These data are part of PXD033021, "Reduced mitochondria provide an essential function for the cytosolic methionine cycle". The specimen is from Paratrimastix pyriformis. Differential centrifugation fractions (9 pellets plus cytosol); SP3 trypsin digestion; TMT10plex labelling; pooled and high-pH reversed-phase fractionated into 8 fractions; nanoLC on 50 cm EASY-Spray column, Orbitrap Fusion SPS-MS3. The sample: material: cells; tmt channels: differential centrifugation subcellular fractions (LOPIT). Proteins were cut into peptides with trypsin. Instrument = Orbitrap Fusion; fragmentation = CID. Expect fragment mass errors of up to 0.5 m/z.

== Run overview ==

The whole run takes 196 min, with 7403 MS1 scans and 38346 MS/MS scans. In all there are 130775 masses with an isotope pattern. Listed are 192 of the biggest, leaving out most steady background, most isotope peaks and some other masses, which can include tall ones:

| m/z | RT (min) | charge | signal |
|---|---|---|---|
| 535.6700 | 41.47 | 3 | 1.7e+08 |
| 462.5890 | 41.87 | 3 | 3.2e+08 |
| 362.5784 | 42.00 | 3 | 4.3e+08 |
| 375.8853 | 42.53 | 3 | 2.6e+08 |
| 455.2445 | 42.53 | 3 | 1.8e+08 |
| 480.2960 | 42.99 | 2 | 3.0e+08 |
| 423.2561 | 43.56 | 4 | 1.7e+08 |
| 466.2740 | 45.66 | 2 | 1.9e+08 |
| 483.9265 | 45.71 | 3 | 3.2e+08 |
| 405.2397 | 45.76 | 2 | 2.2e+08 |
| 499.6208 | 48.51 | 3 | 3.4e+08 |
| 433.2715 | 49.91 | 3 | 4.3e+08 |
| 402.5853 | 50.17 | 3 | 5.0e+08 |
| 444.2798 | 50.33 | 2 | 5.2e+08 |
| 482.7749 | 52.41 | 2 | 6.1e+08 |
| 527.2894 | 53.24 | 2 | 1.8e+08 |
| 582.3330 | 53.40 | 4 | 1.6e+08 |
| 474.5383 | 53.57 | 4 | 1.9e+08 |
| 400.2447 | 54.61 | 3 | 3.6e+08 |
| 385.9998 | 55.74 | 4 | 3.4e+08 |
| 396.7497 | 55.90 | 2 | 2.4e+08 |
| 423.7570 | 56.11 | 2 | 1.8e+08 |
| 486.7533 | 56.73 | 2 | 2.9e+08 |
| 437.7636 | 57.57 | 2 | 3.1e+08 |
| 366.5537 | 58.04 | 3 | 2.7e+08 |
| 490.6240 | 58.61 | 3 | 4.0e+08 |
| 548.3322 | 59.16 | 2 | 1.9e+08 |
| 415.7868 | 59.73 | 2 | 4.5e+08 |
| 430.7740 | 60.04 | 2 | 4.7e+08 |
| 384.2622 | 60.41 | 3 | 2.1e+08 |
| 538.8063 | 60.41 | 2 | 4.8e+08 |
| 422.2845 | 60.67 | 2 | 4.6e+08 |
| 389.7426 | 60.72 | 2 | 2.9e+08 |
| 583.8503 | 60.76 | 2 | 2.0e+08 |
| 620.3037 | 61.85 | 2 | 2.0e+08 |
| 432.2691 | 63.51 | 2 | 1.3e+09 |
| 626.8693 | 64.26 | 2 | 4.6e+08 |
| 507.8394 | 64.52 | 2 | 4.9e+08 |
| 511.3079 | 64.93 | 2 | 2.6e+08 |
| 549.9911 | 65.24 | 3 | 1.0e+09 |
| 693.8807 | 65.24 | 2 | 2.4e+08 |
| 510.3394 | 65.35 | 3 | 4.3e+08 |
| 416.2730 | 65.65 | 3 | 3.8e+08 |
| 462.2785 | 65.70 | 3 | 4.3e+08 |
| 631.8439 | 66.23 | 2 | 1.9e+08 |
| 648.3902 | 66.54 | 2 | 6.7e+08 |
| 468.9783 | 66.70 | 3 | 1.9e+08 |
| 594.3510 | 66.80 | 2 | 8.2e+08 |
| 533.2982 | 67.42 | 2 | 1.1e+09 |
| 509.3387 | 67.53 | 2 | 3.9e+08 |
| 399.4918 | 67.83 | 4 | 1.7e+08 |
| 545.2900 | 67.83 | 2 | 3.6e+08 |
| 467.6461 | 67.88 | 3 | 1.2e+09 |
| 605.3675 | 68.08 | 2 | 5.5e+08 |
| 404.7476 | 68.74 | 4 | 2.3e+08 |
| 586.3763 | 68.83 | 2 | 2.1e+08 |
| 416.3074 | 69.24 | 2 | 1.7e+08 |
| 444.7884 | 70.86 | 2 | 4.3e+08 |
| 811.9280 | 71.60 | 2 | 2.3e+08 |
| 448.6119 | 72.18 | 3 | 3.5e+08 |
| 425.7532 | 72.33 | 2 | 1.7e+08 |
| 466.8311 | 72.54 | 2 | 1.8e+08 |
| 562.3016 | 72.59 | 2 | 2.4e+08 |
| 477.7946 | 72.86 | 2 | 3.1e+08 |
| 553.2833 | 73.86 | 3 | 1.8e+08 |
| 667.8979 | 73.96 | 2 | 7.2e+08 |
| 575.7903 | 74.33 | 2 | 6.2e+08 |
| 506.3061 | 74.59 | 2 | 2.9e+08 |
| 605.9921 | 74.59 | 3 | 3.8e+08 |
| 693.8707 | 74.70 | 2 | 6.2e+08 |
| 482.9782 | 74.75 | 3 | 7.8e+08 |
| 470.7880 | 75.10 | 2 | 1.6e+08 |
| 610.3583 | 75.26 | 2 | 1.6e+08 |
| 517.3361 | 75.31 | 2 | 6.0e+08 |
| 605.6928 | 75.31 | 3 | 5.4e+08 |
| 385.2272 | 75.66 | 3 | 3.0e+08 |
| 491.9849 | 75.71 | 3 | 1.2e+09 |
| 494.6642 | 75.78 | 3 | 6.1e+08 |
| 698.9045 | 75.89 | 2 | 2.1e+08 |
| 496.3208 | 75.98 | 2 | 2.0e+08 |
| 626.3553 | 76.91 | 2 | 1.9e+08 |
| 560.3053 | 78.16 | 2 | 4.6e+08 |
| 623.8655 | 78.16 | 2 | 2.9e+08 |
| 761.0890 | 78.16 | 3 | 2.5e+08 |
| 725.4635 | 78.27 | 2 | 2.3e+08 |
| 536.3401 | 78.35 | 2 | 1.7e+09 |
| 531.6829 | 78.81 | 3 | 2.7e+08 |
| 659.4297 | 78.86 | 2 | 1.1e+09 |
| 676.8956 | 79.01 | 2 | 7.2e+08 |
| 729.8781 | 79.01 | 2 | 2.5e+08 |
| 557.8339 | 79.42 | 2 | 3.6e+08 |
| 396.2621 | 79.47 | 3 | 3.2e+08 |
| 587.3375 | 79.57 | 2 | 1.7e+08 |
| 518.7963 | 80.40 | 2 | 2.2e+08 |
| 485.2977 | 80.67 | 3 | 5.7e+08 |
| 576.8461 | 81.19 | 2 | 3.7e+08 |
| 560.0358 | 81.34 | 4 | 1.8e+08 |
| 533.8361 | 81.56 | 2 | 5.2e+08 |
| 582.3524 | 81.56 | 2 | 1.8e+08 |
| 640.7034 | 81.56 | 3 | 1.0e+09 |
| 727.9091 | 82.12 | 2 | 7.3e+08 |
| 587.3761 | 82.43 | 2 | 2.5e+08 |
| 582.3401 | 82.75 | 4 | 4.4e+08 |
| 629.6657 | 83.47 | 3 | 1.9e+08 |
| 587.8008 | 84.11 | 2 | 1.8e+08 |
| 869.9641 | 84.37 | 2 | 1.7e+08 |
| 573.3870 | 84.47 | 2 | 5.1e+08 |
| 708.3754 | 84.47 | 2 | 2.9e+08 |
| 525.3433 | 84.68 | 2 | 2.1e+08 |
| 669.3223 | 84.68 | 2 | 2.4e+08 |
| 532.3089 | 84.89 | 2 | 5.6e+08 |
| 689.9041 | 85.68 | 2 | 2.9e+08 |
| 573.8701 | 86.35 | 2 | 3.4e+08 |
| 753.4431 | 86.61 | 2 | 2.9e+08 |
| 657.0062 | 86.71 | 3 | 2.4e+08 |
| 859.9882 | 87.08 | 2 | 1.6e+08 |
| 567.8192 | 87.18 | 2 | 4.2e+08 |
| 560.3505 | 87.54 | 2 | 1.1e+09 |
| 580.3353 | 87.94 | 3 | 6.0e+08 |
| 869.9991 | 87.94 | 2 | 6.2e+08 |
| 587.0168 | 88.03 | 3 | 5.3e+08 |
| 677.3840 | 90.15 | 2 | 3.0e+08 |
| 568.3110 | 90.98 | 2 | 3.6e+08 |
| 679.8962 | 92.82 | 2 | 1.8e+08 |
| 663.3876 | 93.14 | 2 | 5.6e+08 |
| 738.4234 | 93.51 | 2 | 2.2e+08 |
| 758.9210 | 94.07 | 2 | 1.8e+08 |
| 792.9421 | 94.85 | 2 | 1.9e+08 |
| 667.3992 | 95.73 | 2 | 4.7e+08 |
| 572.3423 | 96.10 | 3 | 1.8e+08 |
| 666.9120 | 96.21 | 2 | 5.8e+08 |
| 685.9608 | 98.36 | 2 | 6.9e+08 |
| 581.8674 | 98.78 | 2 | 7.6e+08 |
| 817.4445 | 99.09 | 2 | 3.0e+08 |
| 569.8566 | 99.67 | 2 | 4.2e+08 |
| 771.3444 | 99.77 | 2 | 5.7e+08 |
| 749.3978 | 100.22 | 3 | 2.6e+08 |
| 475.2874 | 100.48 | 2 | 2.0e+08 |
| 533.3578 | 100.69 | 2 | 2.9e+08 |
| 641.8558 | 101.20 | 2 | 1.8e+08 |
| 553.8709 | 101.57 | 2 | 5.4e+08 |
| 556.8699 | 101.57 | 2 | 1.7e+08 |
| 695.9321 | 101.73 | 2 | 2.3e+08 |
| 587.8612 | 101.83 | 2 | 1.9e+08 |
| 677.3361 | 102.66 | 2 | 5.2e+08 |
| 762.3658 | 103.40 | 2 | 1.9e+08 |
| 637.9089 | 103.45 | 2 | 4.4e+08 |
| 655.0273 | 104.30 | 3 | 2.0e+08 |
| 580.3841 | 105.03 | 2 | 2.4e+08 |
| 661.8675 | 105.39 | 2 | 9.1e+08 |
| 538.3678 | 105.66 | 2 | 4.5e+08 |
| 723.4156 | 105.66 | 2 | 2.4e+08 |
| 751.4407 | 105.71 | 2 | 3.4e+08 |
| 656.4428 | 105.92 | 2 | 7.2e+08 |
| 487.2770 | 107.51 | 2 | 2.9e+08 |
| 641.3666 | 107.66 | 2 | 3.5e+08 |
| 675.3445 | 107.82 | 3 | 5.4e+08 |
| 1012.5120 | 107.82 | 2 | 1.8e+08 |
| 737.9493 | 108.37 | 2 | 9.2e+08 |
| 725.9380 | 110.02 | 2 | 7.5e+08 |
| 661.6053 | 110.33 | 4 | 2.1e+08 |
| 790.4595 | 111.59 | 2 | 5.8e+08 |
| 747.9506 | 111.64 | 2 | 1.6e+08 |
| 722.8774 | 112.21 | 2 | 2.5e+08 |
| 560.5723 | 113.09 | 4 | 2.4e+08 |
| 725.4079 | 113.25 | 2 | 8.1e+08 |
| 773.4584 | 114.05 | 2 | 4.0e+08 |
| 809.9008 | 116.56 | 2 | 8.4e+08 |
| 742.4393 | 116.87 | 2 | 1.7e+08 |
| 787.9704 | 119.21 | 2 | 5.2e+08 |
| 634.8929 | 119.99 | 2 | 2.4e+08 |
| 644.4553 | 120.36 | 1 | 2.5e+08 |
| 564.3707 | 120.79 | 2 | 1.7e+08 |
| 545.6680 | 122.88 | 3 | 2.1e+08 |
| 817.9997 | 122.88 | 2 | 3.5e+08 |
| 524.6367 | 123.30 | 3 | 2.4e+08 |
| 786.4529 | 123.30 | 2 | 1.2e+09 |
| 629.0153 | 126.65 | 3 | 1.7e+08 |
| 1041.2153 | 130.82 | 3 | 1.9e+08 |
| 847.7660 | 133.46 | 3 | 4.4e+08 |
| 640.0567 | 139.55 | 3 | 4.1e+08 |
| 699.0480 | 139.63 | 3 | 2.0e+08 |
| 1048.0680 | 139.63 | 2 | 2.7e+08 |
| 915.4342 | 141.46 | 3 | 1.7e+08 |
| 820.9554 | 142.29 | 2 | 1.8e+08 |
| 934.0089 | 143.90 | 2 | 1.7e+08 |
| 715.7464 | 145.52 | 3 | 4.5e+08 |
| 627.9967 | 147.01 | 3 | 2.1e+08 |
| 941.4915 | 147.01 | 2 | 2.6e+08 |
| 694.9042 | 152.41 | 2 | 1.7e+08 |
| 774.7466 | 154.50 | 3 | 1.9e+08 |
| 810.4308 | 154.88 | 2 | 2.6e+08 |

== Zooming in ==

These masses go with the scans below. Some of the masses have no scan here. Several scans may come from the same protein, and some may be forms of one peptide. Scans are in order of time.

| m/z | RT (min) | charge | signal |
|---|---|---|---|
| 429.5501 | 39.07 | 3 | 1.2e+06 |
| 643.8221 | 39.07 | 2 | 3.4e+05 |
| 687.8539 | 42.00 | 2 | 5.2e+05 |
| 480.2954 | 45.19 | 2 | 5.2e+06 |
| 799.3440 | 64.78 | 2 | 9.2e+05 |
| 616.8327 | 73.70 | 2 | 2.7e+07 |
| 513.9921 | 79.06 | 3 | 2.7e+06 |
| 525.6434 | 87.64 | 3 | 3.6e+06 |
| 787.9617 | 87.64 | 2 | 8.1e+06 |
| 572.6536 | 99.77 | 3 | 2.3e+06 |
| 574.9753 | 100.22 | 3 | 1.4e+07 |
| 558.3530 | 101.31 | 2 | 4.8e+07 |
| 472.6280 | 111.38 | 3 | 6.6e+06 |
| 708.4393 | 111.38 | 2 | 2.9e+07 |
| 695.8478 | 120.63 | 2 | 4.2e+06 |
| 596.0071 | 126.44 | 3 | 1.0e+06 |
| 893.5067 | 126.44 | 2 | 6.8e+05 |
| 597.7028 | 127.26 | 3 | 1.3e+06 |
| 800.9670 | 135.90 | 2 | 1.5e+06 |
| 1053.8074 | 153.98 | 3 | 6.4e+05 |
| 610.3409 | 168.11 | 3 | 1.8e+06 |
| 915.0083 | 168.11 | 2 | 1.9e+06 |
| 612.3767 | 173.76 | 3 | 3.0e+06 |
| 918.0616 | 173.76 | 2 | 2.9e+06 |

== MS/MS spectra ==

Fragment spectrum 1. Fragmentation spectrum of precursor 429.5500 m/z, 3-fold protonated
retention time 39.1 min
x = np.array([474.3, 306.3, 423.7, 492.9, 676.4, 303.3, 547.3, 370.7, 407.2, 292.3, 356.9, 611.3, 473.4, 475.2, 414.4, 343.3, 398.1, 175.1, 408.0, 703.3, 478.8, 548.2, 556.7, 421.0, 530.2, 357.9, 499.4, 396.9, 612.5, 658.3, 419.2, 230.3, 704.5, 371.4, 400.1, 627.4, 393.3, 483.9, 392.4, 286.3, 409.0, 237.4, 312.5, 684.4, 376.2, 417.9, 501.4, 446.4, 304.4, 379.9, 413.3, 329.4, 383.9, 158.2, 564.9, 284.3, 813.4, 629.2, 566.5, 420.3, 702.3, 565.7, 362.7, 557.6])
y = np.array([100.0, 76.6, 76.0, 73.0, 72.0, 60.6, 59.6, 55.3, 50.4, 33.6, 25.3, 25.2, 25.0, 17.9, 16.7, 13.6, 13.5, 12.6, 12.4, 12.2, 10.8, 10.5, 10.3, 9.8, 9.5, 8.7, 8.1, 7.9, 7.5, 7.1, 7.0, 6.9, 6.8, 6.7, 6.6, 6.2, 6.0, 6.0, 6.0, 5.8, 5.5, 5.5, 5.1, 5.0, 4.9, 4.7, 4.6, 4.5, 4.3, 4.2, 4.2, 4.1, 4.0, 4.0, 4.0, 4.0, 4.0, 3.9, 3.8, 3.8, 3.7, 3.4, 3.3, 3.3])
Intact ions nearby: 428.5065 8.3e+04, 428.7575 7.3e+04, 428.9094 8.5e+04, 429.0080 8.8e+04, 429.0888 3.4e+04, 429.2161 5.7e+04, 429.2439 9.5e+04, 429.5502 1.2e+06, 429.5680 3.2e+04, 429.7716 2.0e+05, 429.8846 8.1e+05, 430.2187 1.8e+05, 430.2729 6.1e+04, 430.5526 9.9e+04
ID: (tmt)-LMHEDEQR
Certainty: 99%
Peaks accounted for:
| m/z | ion |
|---|---|
| 158.2 | y1-NH3 |
| 175.1 | y1 |
| 303.3 | y2 |
| 306.3 | b3++ |
| 343.3 | b1 |
| 370.7 | b4++ |
| 407.2 | y6++ |
| 423.7 | p-H2O+++ |
| 446.4 | a2 |
| 474.3 | b2 |
| 475.2 | b2 isotope |
| 492.9 | b6++ |
| 530.2 | y4-NH3 |
| 547.3 | y4 |
| 548.2 | y4 isotope |
| 556.7 | b7++ |
| 611.3 | b3 |
| 612.5 | b3 isotope |
| 658.3 | y5-H2O |
| 676.4 | y5 |
| 813.4 | y6 |

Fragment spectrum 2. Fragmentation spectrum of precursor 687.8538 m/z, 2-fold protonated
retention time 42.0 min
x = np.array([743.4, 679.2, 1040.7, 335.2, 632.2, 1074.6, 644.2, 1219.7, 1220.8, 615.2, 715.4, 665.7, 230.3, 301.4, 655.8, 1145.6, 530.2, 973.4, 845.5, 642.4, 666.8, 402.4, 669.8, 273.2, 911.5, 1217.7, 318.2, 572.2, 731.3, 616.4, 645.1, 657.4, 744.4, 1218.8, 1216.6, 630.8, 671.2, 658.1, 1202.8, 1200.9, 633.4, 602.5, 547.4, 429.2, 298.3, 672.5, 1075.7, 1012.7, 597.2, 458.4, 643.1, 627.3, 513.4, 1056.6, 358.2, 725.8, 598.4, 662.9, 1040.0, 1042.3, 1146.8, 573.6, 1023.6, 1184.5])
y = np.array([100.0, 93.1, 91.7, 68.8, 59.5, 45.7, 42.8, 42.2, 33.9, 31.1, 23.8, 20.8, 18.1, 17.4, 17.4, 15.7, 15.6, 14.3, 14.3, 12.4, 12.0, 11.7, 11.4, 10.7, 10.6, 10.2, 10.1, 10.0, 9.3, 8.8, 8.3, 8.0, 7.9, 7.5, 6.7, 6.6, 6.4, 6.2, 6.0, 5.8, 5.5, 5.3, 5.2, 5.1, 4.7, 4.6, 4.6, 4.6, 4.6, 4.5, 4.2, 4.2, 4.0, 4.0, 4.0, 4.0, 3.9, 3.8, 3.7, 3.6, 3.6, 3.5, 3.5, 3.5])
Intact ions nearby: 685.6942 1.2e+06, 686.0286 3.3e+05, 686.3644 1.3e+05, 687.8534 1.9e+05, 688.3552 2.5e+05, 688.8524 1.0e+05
ID: (tmt)-ATQNVPAEC(cam)R
Certainty: 99%
Peaks accounted for:
| m/z | ion |
|---|---|
| 273.2 | a1 |
| 301.4 | b1 |
| 318.2 | y2-NH3 |
| 335.2 | y2 |
| 402.4 | b2 |
| 513.4 | b3-NH3 |
| 530.2 | b3 |
| 627.3 | b4-NH3 |
| 632.2 | y5 |
| 644.2 | b4 |
| 645.1 | b4 isotope |
| 679.2 | p-H2O++ |
| 715.4 | a5 |
| 731.3 | y6 |
| 743.4 | b5 |
| 744.4 | b5 isotope |
| 845.5 | y7 |
| 911.5 | b7 |
| 973.4 | y8 |
| 1012.7 | a8 |
| 1023.6 | b8-NH3 |
| 1040.7 | b8 |
| 1056.6 | y9-H2O |
| 1074.6 | y9 |
| 1075.7 | y9 isotope |

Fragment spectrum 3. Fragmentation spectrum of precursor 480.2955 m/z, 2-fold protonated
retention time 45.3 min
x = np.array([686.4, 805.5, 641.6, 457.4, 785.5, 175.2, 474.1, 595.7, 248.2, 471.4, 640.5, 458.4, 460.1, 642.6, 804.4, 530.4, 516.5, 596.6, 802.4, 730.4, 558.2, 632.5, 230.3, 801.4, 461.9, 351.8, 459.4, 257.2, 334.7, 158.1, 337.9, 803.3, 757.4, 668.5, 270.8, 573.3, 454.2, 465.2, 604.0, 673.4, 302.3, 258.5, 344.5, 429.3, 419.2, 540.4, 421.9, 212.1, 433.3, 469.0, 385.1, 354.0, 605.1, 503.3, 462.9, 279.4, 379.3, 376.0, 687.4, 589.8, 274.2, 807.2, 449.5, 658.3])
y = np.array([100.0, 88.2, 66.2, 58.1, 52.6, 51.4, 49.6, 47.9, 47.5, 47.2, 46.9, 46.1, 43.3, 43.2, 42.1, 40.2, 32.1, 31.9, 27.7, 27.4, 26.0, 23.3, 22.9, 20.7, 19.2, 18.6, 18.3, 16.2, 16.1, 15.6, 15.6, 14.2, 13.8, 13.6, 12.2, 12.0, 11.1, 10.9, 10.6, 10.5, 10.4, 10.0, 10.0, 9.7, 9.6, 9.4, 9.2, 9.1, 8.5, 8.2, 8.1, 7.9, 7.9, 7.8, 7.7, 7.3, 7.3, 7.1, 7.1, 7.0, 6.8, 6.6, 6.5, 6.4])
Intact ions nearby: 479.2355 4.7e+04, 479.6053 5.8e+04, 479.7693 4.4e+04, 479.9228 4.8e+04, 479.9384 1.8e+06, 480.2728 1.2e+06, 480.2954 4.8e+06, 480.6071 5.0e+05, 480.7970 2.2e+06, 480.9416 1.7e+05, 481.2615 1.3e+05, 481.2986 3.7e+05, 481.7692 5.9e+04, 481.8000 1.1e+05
ID: (tmt)-GGITQVR
Certainty: 98%
Peaks accounted for:
| m/z | ion |
|---|---|
| 158.1 | y1-NH3 |
| 175.2 | y1 |
| 274.2 | y2 |
| 429.3 | a3 |
| 457.4 | b3 |
| 471.4 | p-H2O++ |
| 503.3 | y4 |
| 540.4 | b4-H2O |
| 558.2 | b4 |
| 658.3 | a5 |
| 668.5 | b5-H2O |
| 673.4 | y6 |
| 686.4 | b5 |
| 687.4 | b5 isotope |
| 785.5 | b6 |

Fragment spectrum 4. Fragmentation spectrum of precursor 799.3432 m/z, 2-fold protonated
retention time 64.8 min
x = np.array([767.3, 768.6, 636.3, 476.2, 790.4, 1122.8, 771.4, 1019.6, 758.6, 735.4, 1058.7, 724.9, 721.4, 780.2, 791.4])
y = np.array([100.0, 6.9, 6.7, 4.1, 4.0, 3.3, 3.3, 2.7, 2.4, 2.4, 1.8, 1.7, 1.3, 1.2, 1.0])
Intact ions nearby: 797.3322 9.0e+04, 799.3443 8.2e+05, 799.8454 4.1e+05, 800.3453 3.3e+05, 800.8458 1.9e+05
ID: (tmt)-MDMNSPNPC(cam)M(ox)R
Certainty: 90%
Peaks accounted for:
| m/z | ion |
|---|---|
| 476.2 | b2 |
| 721.4 | b4 |
| 1019.6 | b7 |
| 1122.8 | y9 |

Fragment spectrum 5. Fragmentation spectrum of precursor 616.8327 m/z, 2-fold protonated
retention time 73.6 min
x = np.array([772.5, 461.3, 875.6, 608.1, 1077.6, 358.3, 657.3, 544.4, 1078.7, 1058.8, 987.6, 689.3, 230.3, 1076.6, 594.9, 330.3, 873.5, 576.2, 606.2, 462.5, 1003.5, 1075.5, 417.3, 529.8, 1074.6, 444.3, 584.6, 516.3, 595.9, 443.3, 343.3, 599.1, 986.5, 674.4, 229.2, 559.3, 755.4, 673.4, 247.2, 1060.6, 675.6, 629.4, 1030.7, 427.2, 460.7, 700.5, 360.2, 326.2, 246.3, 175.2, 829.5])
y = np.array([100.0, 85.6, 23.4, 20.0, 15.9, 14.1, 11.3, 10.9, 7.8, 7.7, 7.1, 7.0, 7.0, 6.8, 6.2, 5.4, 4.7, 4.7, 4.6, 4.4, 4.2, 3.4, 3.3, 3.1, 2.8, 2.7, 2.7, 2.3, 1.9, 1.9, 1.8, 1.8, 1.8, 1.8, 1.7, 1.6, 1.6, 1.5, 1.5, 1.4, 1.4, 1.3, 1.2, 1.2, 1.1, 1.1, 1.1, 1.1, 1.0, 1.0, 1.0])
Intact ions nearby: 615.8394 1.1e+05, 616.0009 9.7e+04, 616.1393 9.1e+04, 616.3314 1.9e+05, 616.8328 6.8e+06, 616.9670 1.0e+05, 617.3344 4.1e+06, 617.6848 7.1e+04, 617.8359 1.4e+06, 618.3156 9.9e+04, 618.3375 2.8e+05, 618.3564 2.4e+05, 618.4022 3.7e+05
ID: (tmt)-QWLDTNAR
Certainty: 99%
Peaks accounted for:
| m/z | ion |
|---|---|
| 330.3 | a1 |
| 358.3 | b1 |
| 360.2 | y3 |
| 444.3 | y4-NH3 |
| 461.3 | y4 |
| 462.5 | y4 isotope |
| 516.3 | a2 |
| 544.4 | b2 |
| 576.2 | y5 |
| 608.1 | p-H2O++ |
| 657.3 | b3 |
| 689.3 | y6 |
| 772.5 | b4 |
| 873.5 | b5 |
| 875.6 | y7 |
| 987.6 | b6 |
| 1058.8 | b7 |

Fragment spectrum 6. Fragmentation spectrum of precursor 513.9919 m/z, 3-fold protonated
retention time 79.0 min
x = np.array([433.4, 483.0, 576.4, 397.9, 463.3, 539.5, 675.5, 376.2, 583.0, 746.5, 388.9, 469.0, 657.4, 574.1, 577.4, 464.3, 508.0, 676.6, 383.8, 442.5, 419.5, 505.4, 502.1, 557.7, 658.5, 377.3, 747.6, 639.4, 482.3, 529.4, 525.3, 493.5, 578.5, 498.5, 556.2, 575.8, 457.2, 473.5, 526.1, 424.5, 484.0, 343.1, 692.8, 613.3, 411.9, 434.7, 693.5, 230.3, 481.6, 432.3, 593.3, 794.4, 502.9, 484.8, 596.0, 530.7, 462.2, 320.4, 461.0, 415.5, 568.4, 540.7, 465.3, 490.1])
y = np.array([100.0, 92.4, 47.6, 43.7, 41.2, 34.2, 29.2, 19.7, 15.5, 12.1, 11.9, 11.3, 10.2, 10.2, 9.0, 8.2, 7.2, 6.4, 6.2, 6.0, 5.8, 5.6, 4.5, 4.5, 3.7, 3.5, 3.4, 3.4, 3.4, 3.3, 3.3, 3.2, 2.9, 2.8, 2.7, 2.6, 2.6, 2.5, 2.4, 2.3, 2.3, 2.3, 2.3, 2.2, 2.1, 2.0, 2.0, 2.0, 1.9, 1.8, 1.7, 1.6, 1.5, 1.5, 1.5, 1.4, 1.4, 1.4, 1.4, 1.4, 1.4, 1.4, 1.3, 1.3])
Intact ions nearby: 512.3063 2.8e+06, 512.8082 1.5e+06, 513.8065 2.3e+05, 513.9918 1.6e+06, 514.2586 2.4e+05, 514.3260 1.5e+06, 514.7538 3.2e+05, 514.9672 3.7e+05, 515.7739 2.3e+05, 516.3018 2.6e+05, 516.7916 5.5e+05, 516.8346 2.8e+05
ID: (tmt)-LNVTHAVISK(tmt)
Certainty: 99%
Peaks accounted for:
| m/z | ion |
|---|---|
| 376.2 | y1 |
| 377.3 | y1 isotope |
| 388.9 | b5-H2O++ |
| 397.9 | b5++ |
| 433.4 | b6++ |
| 442.5 | y6++ |
| 457.2 | b2 |
| 463.3 | y2 |
| 464.3 | y2 isotope |
| 483.0 | b7++ |
| 539.5 | b8++ |
| 574.1 | b9-H2O++ |
| 576.4 | y3 |
| 577.4 | y3 isotope |
| 583.0 | b9++ |
| 639.4 | b4-H2O |
| 657.4 | b4 |
| 675.5 | y4 |
| 676.6 | y4 isotope |
| 746.5 | y5 |
| 747.6 | y5 isotope |
| 794.4 | b5 |

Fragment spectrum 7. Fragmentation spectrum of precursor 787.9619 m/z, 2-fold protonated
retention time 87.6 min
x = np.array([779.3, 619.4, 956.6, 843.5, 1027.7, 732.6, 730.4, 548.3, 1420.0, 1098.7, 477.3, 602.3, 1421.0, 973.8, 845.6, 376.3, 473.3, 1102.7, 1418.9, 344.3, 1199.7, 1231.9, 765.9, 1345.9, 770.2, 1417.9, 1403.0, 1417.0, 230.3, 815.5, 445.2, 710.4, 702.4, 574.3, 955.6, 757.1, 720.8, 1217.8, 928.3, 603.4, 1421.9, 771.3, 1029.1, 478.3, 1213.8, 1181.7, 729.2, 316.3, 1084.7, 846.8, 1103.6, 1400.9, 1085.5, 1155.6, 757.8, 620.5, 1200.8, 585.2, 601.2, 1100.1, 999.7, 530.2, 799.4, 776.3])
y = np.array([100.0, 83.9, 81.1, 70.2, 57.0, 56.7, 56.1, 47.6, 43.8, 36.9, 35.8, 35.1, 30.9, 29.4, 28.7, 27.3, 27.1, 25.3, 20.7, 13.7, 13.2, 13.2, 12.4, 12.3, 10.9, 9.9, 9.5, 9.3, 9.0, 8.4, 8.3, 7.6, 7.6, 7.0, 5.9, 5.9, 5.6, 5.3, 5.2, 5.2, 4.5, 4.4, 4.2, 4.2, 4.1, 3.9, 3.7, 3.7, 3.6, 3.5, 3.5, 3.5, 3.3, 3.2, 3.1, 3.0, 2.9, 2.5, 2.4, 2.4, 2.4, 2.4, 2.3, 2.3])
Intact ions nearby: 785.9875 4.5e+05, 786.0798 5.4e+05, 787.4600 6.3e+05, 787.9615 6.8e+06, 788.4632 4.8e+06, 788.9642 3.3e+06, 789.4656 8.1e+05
ID: (tmt)-NEEQLLAATK(tmt)
Certainty: 99%
Peaks accounted for:
| m/z | ion |
|---|---|
| 316.3 | a1 |
| 344.3 | b1 |
| 376.3 | y1 |
| 445.2 | a2 |
| 473.3 | b2 |
| 477.3 | y2 |
| 478.3 | y2 isotope |
| 548.3 | y3 |
| 574.3 | a3 |
| 585.2 | b3-NH3 |
| 602.3 | b3 |
| 603.4 | b3 isotope |
| 619.4 | y4 |
| 620.5 | y4 isotope |
| 702.4 | a4 |
| 730.4 | b4 |
| 732.6 | y5 |
| 779.3 | p-H2O++ |
| 815.5 | a5 |
| 843.5 | b5 |
| 845.6 | y6 |
| 955.6 | y7-H2O |
| 956.6 | b6 |
| 973.8 | y7 |
| 999.7 | a7 |
| 1027.7 | b7 |
| 1084.7 | y8-H2O |
| 1098.7 | b8 |
| 1102.7 | y8 |
| 1103.6 | y8 isotope |
| 1181.7 | b9-H2O |
| 1199.7 | b9 |
| 1200.8 | b9 isotope |
| 1213.8 | y9-H2O |
| 1231.9 | y9 |

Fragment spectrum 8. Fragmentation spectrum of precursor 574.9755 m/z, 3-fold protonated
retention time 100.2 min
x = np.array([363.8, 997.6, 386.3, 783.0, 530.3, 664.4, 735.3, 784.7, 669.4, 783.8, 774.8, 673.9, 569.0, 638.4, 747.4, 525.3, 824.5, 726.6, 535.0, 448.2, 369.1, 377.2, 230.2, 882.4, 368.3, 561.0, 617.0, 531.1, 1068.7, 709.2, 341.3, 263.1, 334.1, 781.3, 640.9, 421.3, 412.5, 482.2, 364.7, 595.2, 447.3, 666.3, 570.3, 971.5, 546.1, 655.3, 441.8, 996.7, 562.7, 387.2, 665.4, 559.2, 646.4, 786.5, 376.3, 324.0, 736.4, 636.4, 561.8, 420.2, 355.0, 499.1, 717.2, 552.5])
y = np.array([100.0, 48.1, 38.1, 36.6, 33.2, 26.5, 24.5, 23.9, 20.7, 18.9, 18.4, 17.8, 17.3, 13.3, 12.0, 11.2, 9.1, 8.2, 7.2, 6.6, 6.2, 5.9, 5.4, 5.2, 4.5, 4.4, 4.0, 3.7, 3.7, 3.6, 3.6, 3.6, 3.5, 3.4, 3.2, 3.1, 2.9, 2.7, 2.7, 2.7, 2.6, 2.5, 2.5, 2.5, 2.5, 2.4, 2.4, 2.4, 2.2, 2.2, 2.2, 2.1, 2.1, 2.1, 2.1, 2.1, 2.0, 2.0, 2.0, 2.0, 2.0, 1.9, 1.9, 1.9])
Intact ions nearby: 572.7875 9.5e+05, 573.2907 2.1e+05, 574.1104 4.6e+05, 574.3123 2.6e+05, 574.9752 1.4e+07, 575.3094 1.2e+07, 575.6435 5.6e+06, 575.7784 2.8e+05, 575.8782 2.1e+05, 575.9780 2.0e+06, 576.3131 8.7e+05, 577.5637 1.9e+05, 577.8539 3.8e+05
ID: (tmt)-FASEAFDALRPGGR
Certainty: 99%
Peaks accounted for:
| m/z | ion |
|---|---|
| 363.8 | y7++ |
| 377.2 | b1 |
| 386.3 | y4 |
| 387.2 | y4 isotope |
| 420.2 | a2 |
| 421.3 | y8++ |
| 448.2 | b2 |
| 525.3 | y5-NH3 |
| 530.3 | y10++ |
| 569.0 | p-H2O+++ |
| 638.4 | y12++ or y6-NH3 |
| 646.4 | b4-H2O |
| 655.3 | y6 |
| 664.4 | b4 |
| 665.4 | b4 isotope |
| 669.4 | b10++ |
| 673.9 | y13++ |
| 726.6 | y7 |
| 735.3 | b5 |
| 736.4 | b5 isotope |
| 774.8 | b13++ |
| 824.5 | y8-NH3 |
| 882.4 | b6 |
| 971.5 | y9-NH3 |
| 997.6 | b7 |

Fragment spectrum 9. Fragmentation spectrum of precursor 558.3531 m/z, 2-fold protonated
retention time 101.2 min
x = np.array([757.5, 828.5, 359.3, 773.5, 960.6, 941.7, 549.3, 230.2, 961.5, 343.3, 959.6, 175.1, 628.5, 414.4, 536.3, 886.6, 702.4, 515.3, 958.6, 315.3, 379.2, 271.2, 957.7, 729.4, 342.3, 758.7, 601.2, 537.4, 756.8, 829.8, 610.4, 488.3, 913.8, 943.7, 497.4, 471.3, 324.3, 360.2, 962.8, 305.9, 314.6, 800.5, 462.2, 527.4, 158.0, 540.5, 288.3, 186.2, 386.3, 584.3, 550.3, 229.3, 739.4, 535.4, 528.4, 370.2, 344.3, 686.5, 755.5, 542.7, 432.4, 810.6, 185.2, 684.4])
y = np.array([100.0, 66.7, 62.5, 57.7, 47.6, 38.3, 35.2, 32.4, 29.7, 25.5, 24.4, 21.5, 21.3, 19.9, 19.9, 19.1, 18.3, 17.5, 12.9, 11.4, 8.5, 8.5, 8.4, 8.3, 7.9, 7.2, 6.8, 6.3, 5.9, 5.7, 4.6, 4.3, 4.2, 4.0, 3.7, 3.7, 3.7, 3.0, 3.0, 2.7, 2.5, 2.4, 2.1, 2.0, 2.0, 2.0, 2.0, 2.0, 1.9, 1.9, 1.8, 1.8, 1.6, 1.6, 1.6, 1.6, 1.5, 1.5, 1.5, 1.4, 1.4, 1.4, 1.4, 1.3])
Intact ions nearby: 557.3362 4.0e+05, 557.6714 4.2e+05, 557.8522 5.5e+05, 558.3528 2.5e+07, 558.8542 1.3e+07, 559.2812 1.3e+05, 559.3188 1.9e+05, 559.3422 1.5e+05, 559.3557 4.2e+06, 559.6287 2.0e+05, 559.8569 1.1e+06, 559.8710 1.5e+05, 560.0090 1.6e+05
ID: (tmt)-LATLEALR
Certainty: 99%
Peaks accounted for:
| m/z | ion |
|---|---|
| 175.1 | y1 |
| 271.2 | y2-NH3 |
| 315.3 | a1 |
| 342.3 | y3-NH3 |
| 343.3 | b1 |
| 359.3 | y3 |
| 360.2 | y3 isotope |
| 414.4 | b2 |
| 471.3 | y4-NH3 |
| 488.3 | y4 |
| 497.4 | b3-H2O |
| 515.3 | b3 |
| 549.3 | p-H2O++ |
| 610.4 | b4-H2O |
| 628.5 | b4 |
| 702.4 | y6 |
| 757.5 | b5 |
| 758.7 | b5 isotope |
| 773.5 | y7 |
| 800.5 | a6 |
| 828.5 | b6 |
| 941.7 | b7 |

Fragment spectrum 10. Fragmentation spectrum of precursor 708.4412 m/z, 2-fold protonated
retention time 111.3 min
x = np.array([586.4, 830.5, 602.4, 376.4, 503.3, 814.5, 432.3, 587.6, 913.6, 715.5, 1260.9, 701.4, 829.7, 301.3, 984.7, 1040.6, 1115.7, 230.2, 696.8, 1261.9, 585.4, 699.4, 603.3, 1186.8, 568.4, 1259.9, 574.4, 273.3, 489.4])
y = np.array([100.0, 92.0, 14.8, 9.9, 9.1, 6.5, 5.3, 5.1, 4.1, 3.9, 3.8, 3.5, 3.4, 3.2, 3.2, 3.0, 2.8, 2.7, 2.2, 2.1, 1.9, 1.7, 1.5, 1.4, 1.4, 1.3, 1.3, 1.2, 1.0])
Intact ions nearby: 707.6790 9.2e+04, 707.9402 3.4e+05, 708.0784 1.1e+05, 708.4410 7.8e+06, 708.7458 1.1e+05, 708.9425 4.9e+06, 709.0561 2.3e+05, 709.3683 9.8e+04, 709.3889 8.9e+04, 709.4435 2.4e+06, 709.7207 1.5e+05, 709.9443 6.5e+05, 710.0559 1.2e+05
ID: (tmt)-AMAVLDPIK(tmt)
Certainty: 99%
Peaks accounted for:
| m/z | ion |
|---|---|
| 273.3 | a1 |
| 301.3 | b1 |
| 376.4 | y1 |
| 432.3 | b2 |
| 489.4 | y2 |
| 503.3 | b3 |
| 586.4 | y3 |
| 602.4 | b4 |
| 603.3 | b4 isotope |
| 701.4 | y4 |
| 715.5 | b5 |
| 814.5 | y5 |
| 830.5 | b6 |
| 913.6 | y6 |
| 984.7 | y7 |
| 1040.6 | b8 |
| 1115.7 | y8 |

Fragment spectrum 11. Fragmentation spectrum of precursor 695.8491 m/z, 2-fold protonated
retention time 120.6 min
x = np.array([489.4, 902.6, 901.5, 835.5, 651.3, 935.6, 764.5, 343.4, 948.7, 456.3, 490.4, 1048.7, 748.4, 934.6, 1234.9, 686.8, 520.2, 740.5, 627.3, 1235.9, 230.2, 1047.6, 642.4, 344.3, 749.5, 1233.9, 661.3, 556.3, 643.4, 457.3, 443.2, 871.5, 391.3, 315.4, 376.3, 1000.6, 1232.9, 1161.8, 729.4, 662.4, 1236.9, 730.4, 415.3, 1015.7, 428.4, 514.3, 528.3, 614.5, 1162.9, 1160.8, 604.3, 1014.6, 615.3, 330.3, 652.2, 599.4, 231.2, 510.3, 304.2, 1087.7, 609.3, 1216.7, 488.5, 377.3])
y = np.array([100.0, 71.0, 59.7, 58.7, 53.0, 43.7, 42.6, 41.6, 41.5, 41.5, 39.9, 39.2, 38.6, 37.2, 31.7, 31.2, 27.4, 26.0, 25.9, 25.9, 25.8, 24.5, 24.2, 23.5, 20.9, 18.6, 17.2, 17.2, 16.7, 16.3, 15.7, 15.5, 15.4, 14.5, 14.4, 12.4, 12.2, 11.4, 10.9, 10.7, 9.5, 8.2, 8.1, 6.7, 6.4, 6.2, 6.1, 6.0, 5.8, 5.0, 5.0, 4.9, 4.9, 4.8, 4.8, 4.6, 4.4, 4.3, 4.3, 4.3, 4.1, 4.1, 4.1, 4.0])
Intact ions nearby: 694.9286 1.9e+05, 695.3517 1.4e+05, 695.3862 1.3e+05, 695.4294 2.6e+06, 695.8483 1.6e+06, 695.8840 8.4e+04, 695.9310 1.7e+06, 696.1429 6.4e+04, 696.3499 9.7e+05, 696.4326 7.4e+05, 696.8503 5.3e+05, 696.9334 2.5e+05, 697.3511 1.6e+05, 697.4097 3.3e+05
ID: LDDVLALMESER
Certainty: 99%
Peaks accounted for:
| m/z | ion |
|---|---|
| 304.2 | y2 |
| 391.3 | y3 |
| 415.3 | a4 |
| 443.2 | b4 |
| 520.2 | y4 |
| 528.3 | a5 |
| 556.3 | b5 |
| 599.4 | a6 |
| 609.3 | b6-H2O |
| 627.3 | b6 |
| 651.3 | y5 |
| 652.2 | y5 isotope |
| 686.8 | p-H2O++ |
| 740.5 | b7 |
| 764.5 | y6 |
| 835.5 | y7 |
| 871.5 | b8 |
| 948.7 | y8 |
| 1000.6 | b9 |
| 1047.6 | y9 |
| 1087.7 | b10 |
| 1216.7 | b11 |

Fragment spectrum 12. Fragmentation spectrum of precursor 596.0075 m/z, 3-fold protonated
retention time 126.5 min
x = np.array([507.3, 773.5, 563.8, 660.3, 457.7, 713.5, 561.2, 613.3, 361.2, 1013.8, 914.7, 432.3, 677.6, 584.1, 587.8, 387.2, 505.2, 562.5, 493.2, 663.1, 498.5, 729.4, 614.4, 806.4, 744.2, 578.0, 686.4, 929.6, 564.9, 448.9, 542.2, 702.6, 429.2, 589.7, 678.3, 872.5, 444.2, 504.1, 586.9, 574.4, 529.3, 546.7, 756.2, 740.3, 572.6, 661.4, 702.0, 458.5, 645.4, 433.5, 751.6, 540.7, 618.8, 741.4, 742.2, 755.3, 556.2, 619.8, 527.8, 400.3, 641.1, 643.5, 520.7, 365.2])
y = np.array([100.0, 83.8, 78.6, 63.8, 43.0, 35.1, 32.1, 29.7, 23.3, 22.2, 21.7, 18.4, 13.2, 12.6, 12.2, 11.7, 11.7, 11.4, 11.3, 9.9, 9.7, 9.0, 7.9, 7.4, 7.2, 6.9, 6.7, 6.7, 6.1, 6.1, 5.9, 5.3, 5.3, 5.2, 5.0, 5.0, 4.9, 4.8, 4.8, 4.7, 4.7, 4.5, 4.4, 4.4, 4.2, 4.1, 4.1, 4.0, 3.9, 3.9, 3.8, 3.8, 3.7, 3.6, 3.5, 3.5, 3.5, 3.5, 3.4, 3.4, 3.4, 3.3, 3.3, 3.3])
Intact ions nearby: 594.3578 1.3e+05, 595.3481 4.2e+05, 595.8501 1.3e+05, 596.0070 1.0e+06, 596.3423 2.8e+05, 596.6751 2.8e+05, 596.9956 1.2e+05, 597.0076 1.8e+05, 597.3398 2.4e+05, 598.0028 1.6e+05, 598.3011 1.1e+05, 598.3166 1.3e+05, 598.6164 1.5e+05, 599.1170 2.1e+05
ID: (tmt)-AVTLDQGVIVEAWR
Certainty: 99%
Peaks accounted for:
| m/z | ion |
|---|---|
| 361.2 | y2 |
| 387.2 | y6++ |
| 400.3 | b2 |
| 432.3 | y3 |
| 433.5 | y3 isotope |
| 457.7 | b7++ |
| 498.5 | b8-H2O++ |
| 507.3 | b8++ |
| 529.3 | y9++ |
| 561.2 | y4 |
| 563.8 | b9++ |
| 586.9 | y10++ |
| 613.3 | b10++ |
| 660.3 | y5 |
| 661.4 | y5 isotope |
| 713.5 | b12++ |
| 729.4 | b5 |
| 773.5 | y6 |
| 872.5 | y7 |
| 914.7 | b7 |
| 929.6 | y8 |
| 1013.8 | b8 |

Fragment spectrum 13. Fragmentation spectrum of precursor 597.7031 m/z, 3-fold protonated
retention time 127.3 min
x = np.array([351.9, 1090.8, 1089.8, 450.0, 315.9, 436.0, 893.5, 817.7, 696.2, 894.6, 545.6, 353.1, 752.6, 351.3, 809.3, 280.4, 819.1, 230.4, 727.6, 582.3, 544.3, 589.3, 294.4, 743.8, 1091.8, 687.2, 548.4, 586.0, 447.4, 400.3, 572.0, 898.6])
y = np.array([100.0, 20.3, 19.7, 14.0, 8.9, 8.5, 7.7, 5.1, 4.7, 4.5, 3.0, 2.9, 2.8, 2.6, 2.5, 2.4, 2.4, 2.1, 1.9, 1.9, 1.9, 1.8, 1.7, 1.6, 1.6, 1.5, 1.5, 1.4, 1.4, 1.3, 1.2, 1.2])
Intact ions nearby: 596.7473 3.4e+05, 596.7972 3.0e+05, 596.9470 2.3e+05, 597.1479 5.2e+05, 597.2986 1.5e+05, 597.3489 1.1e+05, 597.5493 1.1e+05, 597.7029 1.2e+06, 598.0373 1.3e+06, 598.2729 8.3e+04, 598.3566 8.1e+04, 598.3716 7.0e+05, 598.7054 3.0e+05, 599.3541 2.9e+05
ID: (tmt)-K(tmt)DPVPFFTLLR
Certainty: 99%
Peaks accounted for:
| m/z | ion |
|---|---|
| 351.9 | b2++ |
| 450.0 | b4++ |
| 545.6 | y9++ |
| 696.2 | b8++ |
| 752.6 | b9++ |
| 809.3 | b10++ |
| 893.5 | y7 |
| 894.6 | y7 isotope |
| 1089.8 | y9 |

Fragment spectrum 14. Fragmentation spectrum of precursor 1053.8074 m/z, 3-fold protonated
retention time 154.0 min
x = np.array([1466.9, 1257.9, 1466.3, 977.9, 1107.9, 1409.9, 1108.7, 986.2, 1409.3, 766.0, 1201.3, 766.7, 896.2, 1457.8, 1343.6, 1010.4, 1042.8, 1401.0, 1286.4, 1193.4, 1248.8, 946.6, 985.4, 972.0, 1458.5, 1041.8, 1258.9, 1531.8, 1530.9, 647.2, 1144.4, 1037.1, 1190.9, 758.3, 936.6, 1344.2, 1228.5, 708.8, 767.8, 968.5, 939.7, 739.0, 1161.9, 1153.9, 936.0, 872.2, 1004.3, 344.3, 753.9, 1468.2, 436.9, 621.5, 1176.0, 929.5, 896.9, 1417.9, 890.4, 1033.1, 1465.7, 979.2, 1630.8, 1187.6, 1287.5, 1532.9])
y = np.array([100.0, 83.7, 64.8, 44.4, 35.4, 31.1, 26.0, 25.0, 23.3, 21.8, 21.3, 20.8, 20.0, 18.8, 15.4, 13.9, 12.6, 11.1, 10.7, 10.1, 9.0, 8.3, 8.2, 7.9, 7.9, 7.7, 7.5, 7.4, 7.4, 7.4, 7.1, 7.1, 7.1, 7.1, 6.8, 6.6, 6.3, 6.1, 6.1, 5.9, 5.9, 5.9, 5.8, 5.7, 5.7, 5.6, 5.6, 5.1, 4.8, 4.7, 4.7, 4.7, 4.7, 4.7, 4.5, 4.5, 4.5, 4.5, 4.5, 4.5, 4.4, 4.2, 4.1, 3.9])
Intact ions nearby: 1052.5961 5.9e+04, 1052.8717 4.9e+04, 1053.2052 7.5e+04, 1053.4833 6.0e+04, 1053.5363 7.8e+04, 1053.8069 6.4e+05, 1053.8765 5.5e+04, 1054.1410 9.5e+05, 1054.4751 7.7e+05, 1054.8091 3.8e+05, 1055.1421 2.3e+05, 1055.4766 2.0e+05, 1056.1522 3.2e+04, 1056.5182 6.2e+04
ID: (tmt)-LYDHLFMHEDPNEVEDWLGDMNPN
Certainty: 99%
Peaks accounted for:
| m/z | ion |
|---|---|
| 344.3 | y3 |
| 621.5 | b3 |
| 647.2 | y6 |
| 758.3 | b4 |
| 766.0 | b10++ |
| 896.2 | b20+++ |
| 936.0 | b13++ |
| 946.6 | y8 |
| 977.9 | b22+++ |
| 985.4 | b14++ |
| 1107.9 | b16++ |
| 1286.4 | b8 |
| 1287.5 | b8 isotope |
| 1409.3 | y23++ |
| 1465.7 | b22++ |
| 1530.9 | b10 |
| 1531.8 | b10 isotope |

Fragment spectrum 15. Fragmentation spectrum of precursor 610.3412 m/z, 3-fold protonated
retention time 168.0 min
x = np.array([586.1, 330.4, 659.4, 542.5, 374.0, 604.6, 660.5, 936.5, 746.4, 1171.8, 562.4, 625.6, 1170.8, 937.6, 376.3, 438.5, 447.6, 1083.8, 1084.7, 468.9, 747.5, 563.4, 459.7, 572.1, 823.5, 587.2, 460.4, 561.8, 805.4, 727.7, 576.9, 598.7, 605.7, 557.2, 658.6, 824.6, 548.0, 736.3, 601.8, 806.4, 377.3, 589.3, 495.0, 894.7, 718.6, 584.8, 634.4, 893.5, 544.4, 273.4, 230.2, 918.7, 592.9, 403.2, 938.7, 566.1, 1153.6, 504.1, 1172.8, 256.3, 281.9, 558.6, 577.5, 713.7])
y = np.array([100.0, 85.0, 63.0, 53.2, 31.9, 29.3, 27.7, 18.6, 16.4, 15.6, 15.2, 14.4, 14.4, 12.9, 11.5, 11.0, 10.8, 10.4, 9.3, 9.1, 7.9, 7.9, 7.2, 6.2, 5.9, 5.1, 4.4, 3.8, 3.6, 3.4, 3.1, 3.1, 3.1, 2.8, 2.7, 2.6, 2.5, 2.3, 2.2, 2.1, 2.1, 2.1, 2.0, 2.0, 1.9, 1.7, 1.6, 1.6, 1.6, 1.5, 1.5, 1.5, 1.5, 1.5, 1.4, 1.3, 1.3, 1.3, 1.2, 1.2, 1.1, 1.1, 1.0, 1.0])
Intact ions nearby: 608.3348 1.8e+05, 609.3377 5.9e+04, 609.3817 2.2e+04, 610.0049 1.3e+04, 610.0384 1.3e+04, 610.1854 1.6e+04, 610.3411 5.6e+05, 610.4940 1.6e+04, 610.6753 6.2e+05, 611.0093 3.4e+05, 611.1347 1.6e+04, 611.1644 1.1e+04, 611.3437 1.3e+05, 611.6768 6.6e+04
ID: (tmt)-IMDFSLFSPWK(tmt)
Certainty: 99%
Peaks accounted for:
| m/z | ion |
|---|---|
| 330.4 | y3++ |
| 374.0 | y4++ |
| 376.3 | y1 |
| 377.3 | y1 isotope |
| 438.5 | y5-H2O++ |
| 447.6 | y5++ |
| 459.7 | b6-H2O++ |
| 468.9 | b6++ |
| 542.5 | b7++ |
| 562.4 | y2 |
| 576.9 | b8-H2O++ |
| 586.1 | b8++ |
| 589.3 | b3 |
| 604.6 | p-H2O+++ |
| 625.6 | b9-H2O++ |
| 659.4 | y3 |
| 660.5 | y3 isotope |
| 727.7 | b10++ |
| 746.4 | y4 |
| 747.5 | y4 isotope |
| 805.4 | b5-H2O |
| 806.4 | b5-H2O isotope |
| 823.5 | b5 |
| 824.6 | b5 isotope |
| 936.5 | b6 |
| 937.6 | b6 isotope |
| 1083.8 | b7 |
| 1170.8 | b8 |

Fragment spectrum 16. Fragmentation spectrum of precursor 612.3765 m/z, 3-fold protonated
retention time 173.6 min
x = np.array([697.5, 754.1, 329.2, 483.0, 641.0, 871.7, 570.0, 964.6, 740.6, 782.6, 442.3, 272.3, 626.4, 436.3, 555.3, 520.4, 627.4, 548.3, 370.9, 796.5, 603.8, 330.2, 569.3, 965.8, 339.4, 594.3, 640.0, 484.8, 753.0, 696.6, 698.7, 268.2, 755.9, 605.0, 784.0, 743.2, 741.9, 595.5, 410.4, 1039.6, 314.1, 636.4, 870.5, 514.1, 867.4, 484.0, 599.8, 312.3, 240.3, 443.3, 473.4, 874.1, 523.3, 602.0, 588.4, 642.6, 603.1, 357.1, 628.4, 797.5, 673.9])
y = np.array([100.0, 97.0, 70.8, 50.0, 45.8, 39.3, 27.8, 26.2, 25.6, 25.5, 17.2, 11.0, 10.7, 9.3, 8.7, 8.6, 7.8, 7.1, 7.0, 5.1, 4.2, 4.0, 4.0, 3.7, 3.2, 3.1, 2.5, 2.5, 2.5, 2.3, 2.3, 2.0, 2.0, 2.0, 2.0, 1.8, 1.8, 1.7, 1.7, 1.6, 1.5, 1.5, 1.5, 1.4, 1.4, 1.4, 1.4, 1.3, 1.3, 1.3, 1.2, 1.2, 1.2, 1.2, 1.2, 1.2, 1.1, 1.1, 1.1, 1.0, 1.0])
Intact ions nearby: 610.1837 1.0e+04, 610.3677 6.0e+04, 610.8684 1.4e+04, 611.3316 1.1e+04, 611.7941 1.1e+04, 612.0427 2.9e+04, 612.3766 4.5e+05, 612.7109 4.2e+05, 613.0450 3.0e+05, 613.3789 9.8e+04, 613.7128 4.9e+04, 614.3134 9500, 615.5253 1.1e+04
ID: (tmt)-VNALLMPAVAALLGPR
Certainty: 99%
Peaks accounted for:
| m/z | ion |
|---|---|
| 272.3 | y2 |
| 329.2 | y3 or b1 |
| 370.9 | b5++ |
| 436.3 | b6++ |
| 442.3 | y4 |
| 483.0 | y10++ |
| 484.8 | b7++ |
| 520.4 | b8++ |
| 548.3 | y11++ |
| 555.3 | y5 |
| 570.0 | b9++ |
| 626.4 | y6 |
| 641.0 | b11++ |
| 697.5 | y7 |
| 740.6 | b5 |
| 754.1 | y15++ or b13++ |
| 782.6 | b14++ |
| 796.5 | y8 |
| 797.5 | y8 isotope |
| 871.7 | b6 |
| 964.6 | y10 |
| 965.8 | y10 isotope |

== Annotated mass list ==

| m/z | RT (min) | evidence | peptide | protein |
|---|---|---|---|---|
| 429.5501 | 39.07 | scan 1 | (tmt)-LMHEDEQR | NAD-dependent protein deacetylase Sirt2 (A0ABQ8UQV6) |
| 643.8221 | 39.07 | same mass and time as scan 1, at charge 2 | (tmt)-LMHEDEQR | NAD-dependent protein deacetylase Sirt2 (A0ABQ8UQV6) |
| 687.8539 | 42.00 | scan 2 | (tmt)-ATQNVPAEC(cam)R | glutamine--tRNA ligase (A0ABQ8URK0) |
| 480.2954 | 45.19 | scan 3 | (tmt)-GGITQVR | 40S ribosomal protein S28 (A0ABQ8UGA9) |
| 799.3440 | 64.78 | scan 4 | (tmt)-MDMNSPNPC(cam)M(ox)R | glutamine--tRNA ligase (A0ABQ8URK0) |
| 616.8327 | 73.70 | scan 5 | (tmt)-QWLDTNAR | glutamine--tRNA ligase (A0ABQ8URK0) |
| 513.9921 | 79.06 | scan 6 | (tmt)-LNVTHAVISK(tmt) | glutamine--tRNA ligase (A0ABQ8URK0) |
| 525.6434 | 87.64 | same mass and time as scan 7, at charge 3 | (tmt)-NEEQLLAATK(tmt) | glutamine--tRNA ligase (A0ABQ8URK0) |
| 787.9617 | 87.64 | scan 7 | (tmt)-NEEQLLAATK(tmt) | glutamine--tRNA ligase (A0ABQ8URK0) |
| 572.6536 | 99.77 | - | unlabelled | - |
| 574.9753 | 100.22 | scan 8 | (tmt)-FASEAFDALRPGGR | Serine/threonine-protein kinase 4 (A0ABQ8UKB5) |
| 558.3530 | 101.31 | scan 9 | (tmt)-LATLEALR | glutamine--tRNA ligase (A0ABQ8URK0) |
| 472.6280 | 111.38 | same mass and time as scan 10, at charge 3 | (tmt)-AMAVLDPIK(tmt) | glutamine--tRNA ligase (A0ABQ8URK0) |
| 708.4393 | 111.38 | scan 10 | (tmt)-AMAVLDPIK(tmt) | glutamine--tRNA ligase (A0ABQ8URK0) |
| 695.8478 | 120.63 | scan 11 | LDDVLALMESER | 40S ribosomal protein S28 (A0ABQ8UGA9) |
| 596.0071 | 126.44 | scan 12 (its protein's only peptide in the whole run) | (tmt)-AVTLDQGVIVEAWR | Beta-hexosaminidase (A0ABQ8UEY4) (rests on one peptide) |
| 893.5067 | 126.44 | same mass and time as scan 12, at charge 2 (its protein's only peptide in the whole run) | (tmt)-AVTLDQGVIVEAWR | Beta-hexosaminidase (A0ABQ8UEY4) (rests on one peptide) |
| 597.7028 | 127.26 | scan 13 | (tmt)-K(tmt)DPVPFFTLLR | NAD-dependent protein deacetylase Sirt2 (A0ABQ8UQV6) |
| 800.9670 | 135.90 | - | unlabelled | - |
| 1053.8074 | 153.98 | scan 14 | (tmt)-LYDHLFMHEDPNEVEDWLGDMNPN | glutamine--tRNA ligase (A0ABQ8URK0) |
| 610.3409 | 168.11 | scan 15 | (tmt)-IMDFSLFSPWK(tmt) | Serine/threonine-protein kinase 4 (A0ABQ8UKB5) |
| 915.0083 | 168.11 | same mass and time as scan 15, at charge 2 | (tmt)-IMDFSLFSPWK(tmt) | Serine/threonine-protein kinase 4 (A0ABQ8UKB5) |
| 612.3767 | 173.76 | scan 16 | (tmt)-VNALLMPAVAALLGPR | glutamine--tRNA ligase (A0ABQ8URK0) |
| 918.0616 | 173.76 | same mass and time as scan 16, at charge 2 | (tmt)-VNALLMPAVAALLGPR | glutamine--tRNA ligase (A0ABQ8URK0) |

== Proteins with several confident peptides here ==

- Scans 1 and 13: 2 peptides of NAD-dependent protein deacetylase Sirt2 (PAPYR_2119, A0ABQ8UQV6). These scans cover residues 82-92 and 305-312 of its 484 residues.
- Scans 2, 4, 5, 6, 7, 9, 10, 14 and 16: 9 peptides of glutamine--tRNA ligase (PAPYR_2615, A0ABQ8URK0). These scans cover residues 56-65, 139-154, 385-395, 469-478, 498-505, 541-548, 550-558 and 662-695 of its 764 residues.
- Scans 3 and 11: 2 peptides of 40S ribosomal protein S28 (PAPYR_5970, A0ABQ8UGA9). These scans cover residues 29-35 and 55-66 of its 72 residues.
- Scans 8 and 15: 2 peptides of Serine/threonine-protein kinase 4 (PAPYR_4409, A0ABQ8UKB5). These scans cover residues 2383-2393 and 2485-2498 of its 2547 residues.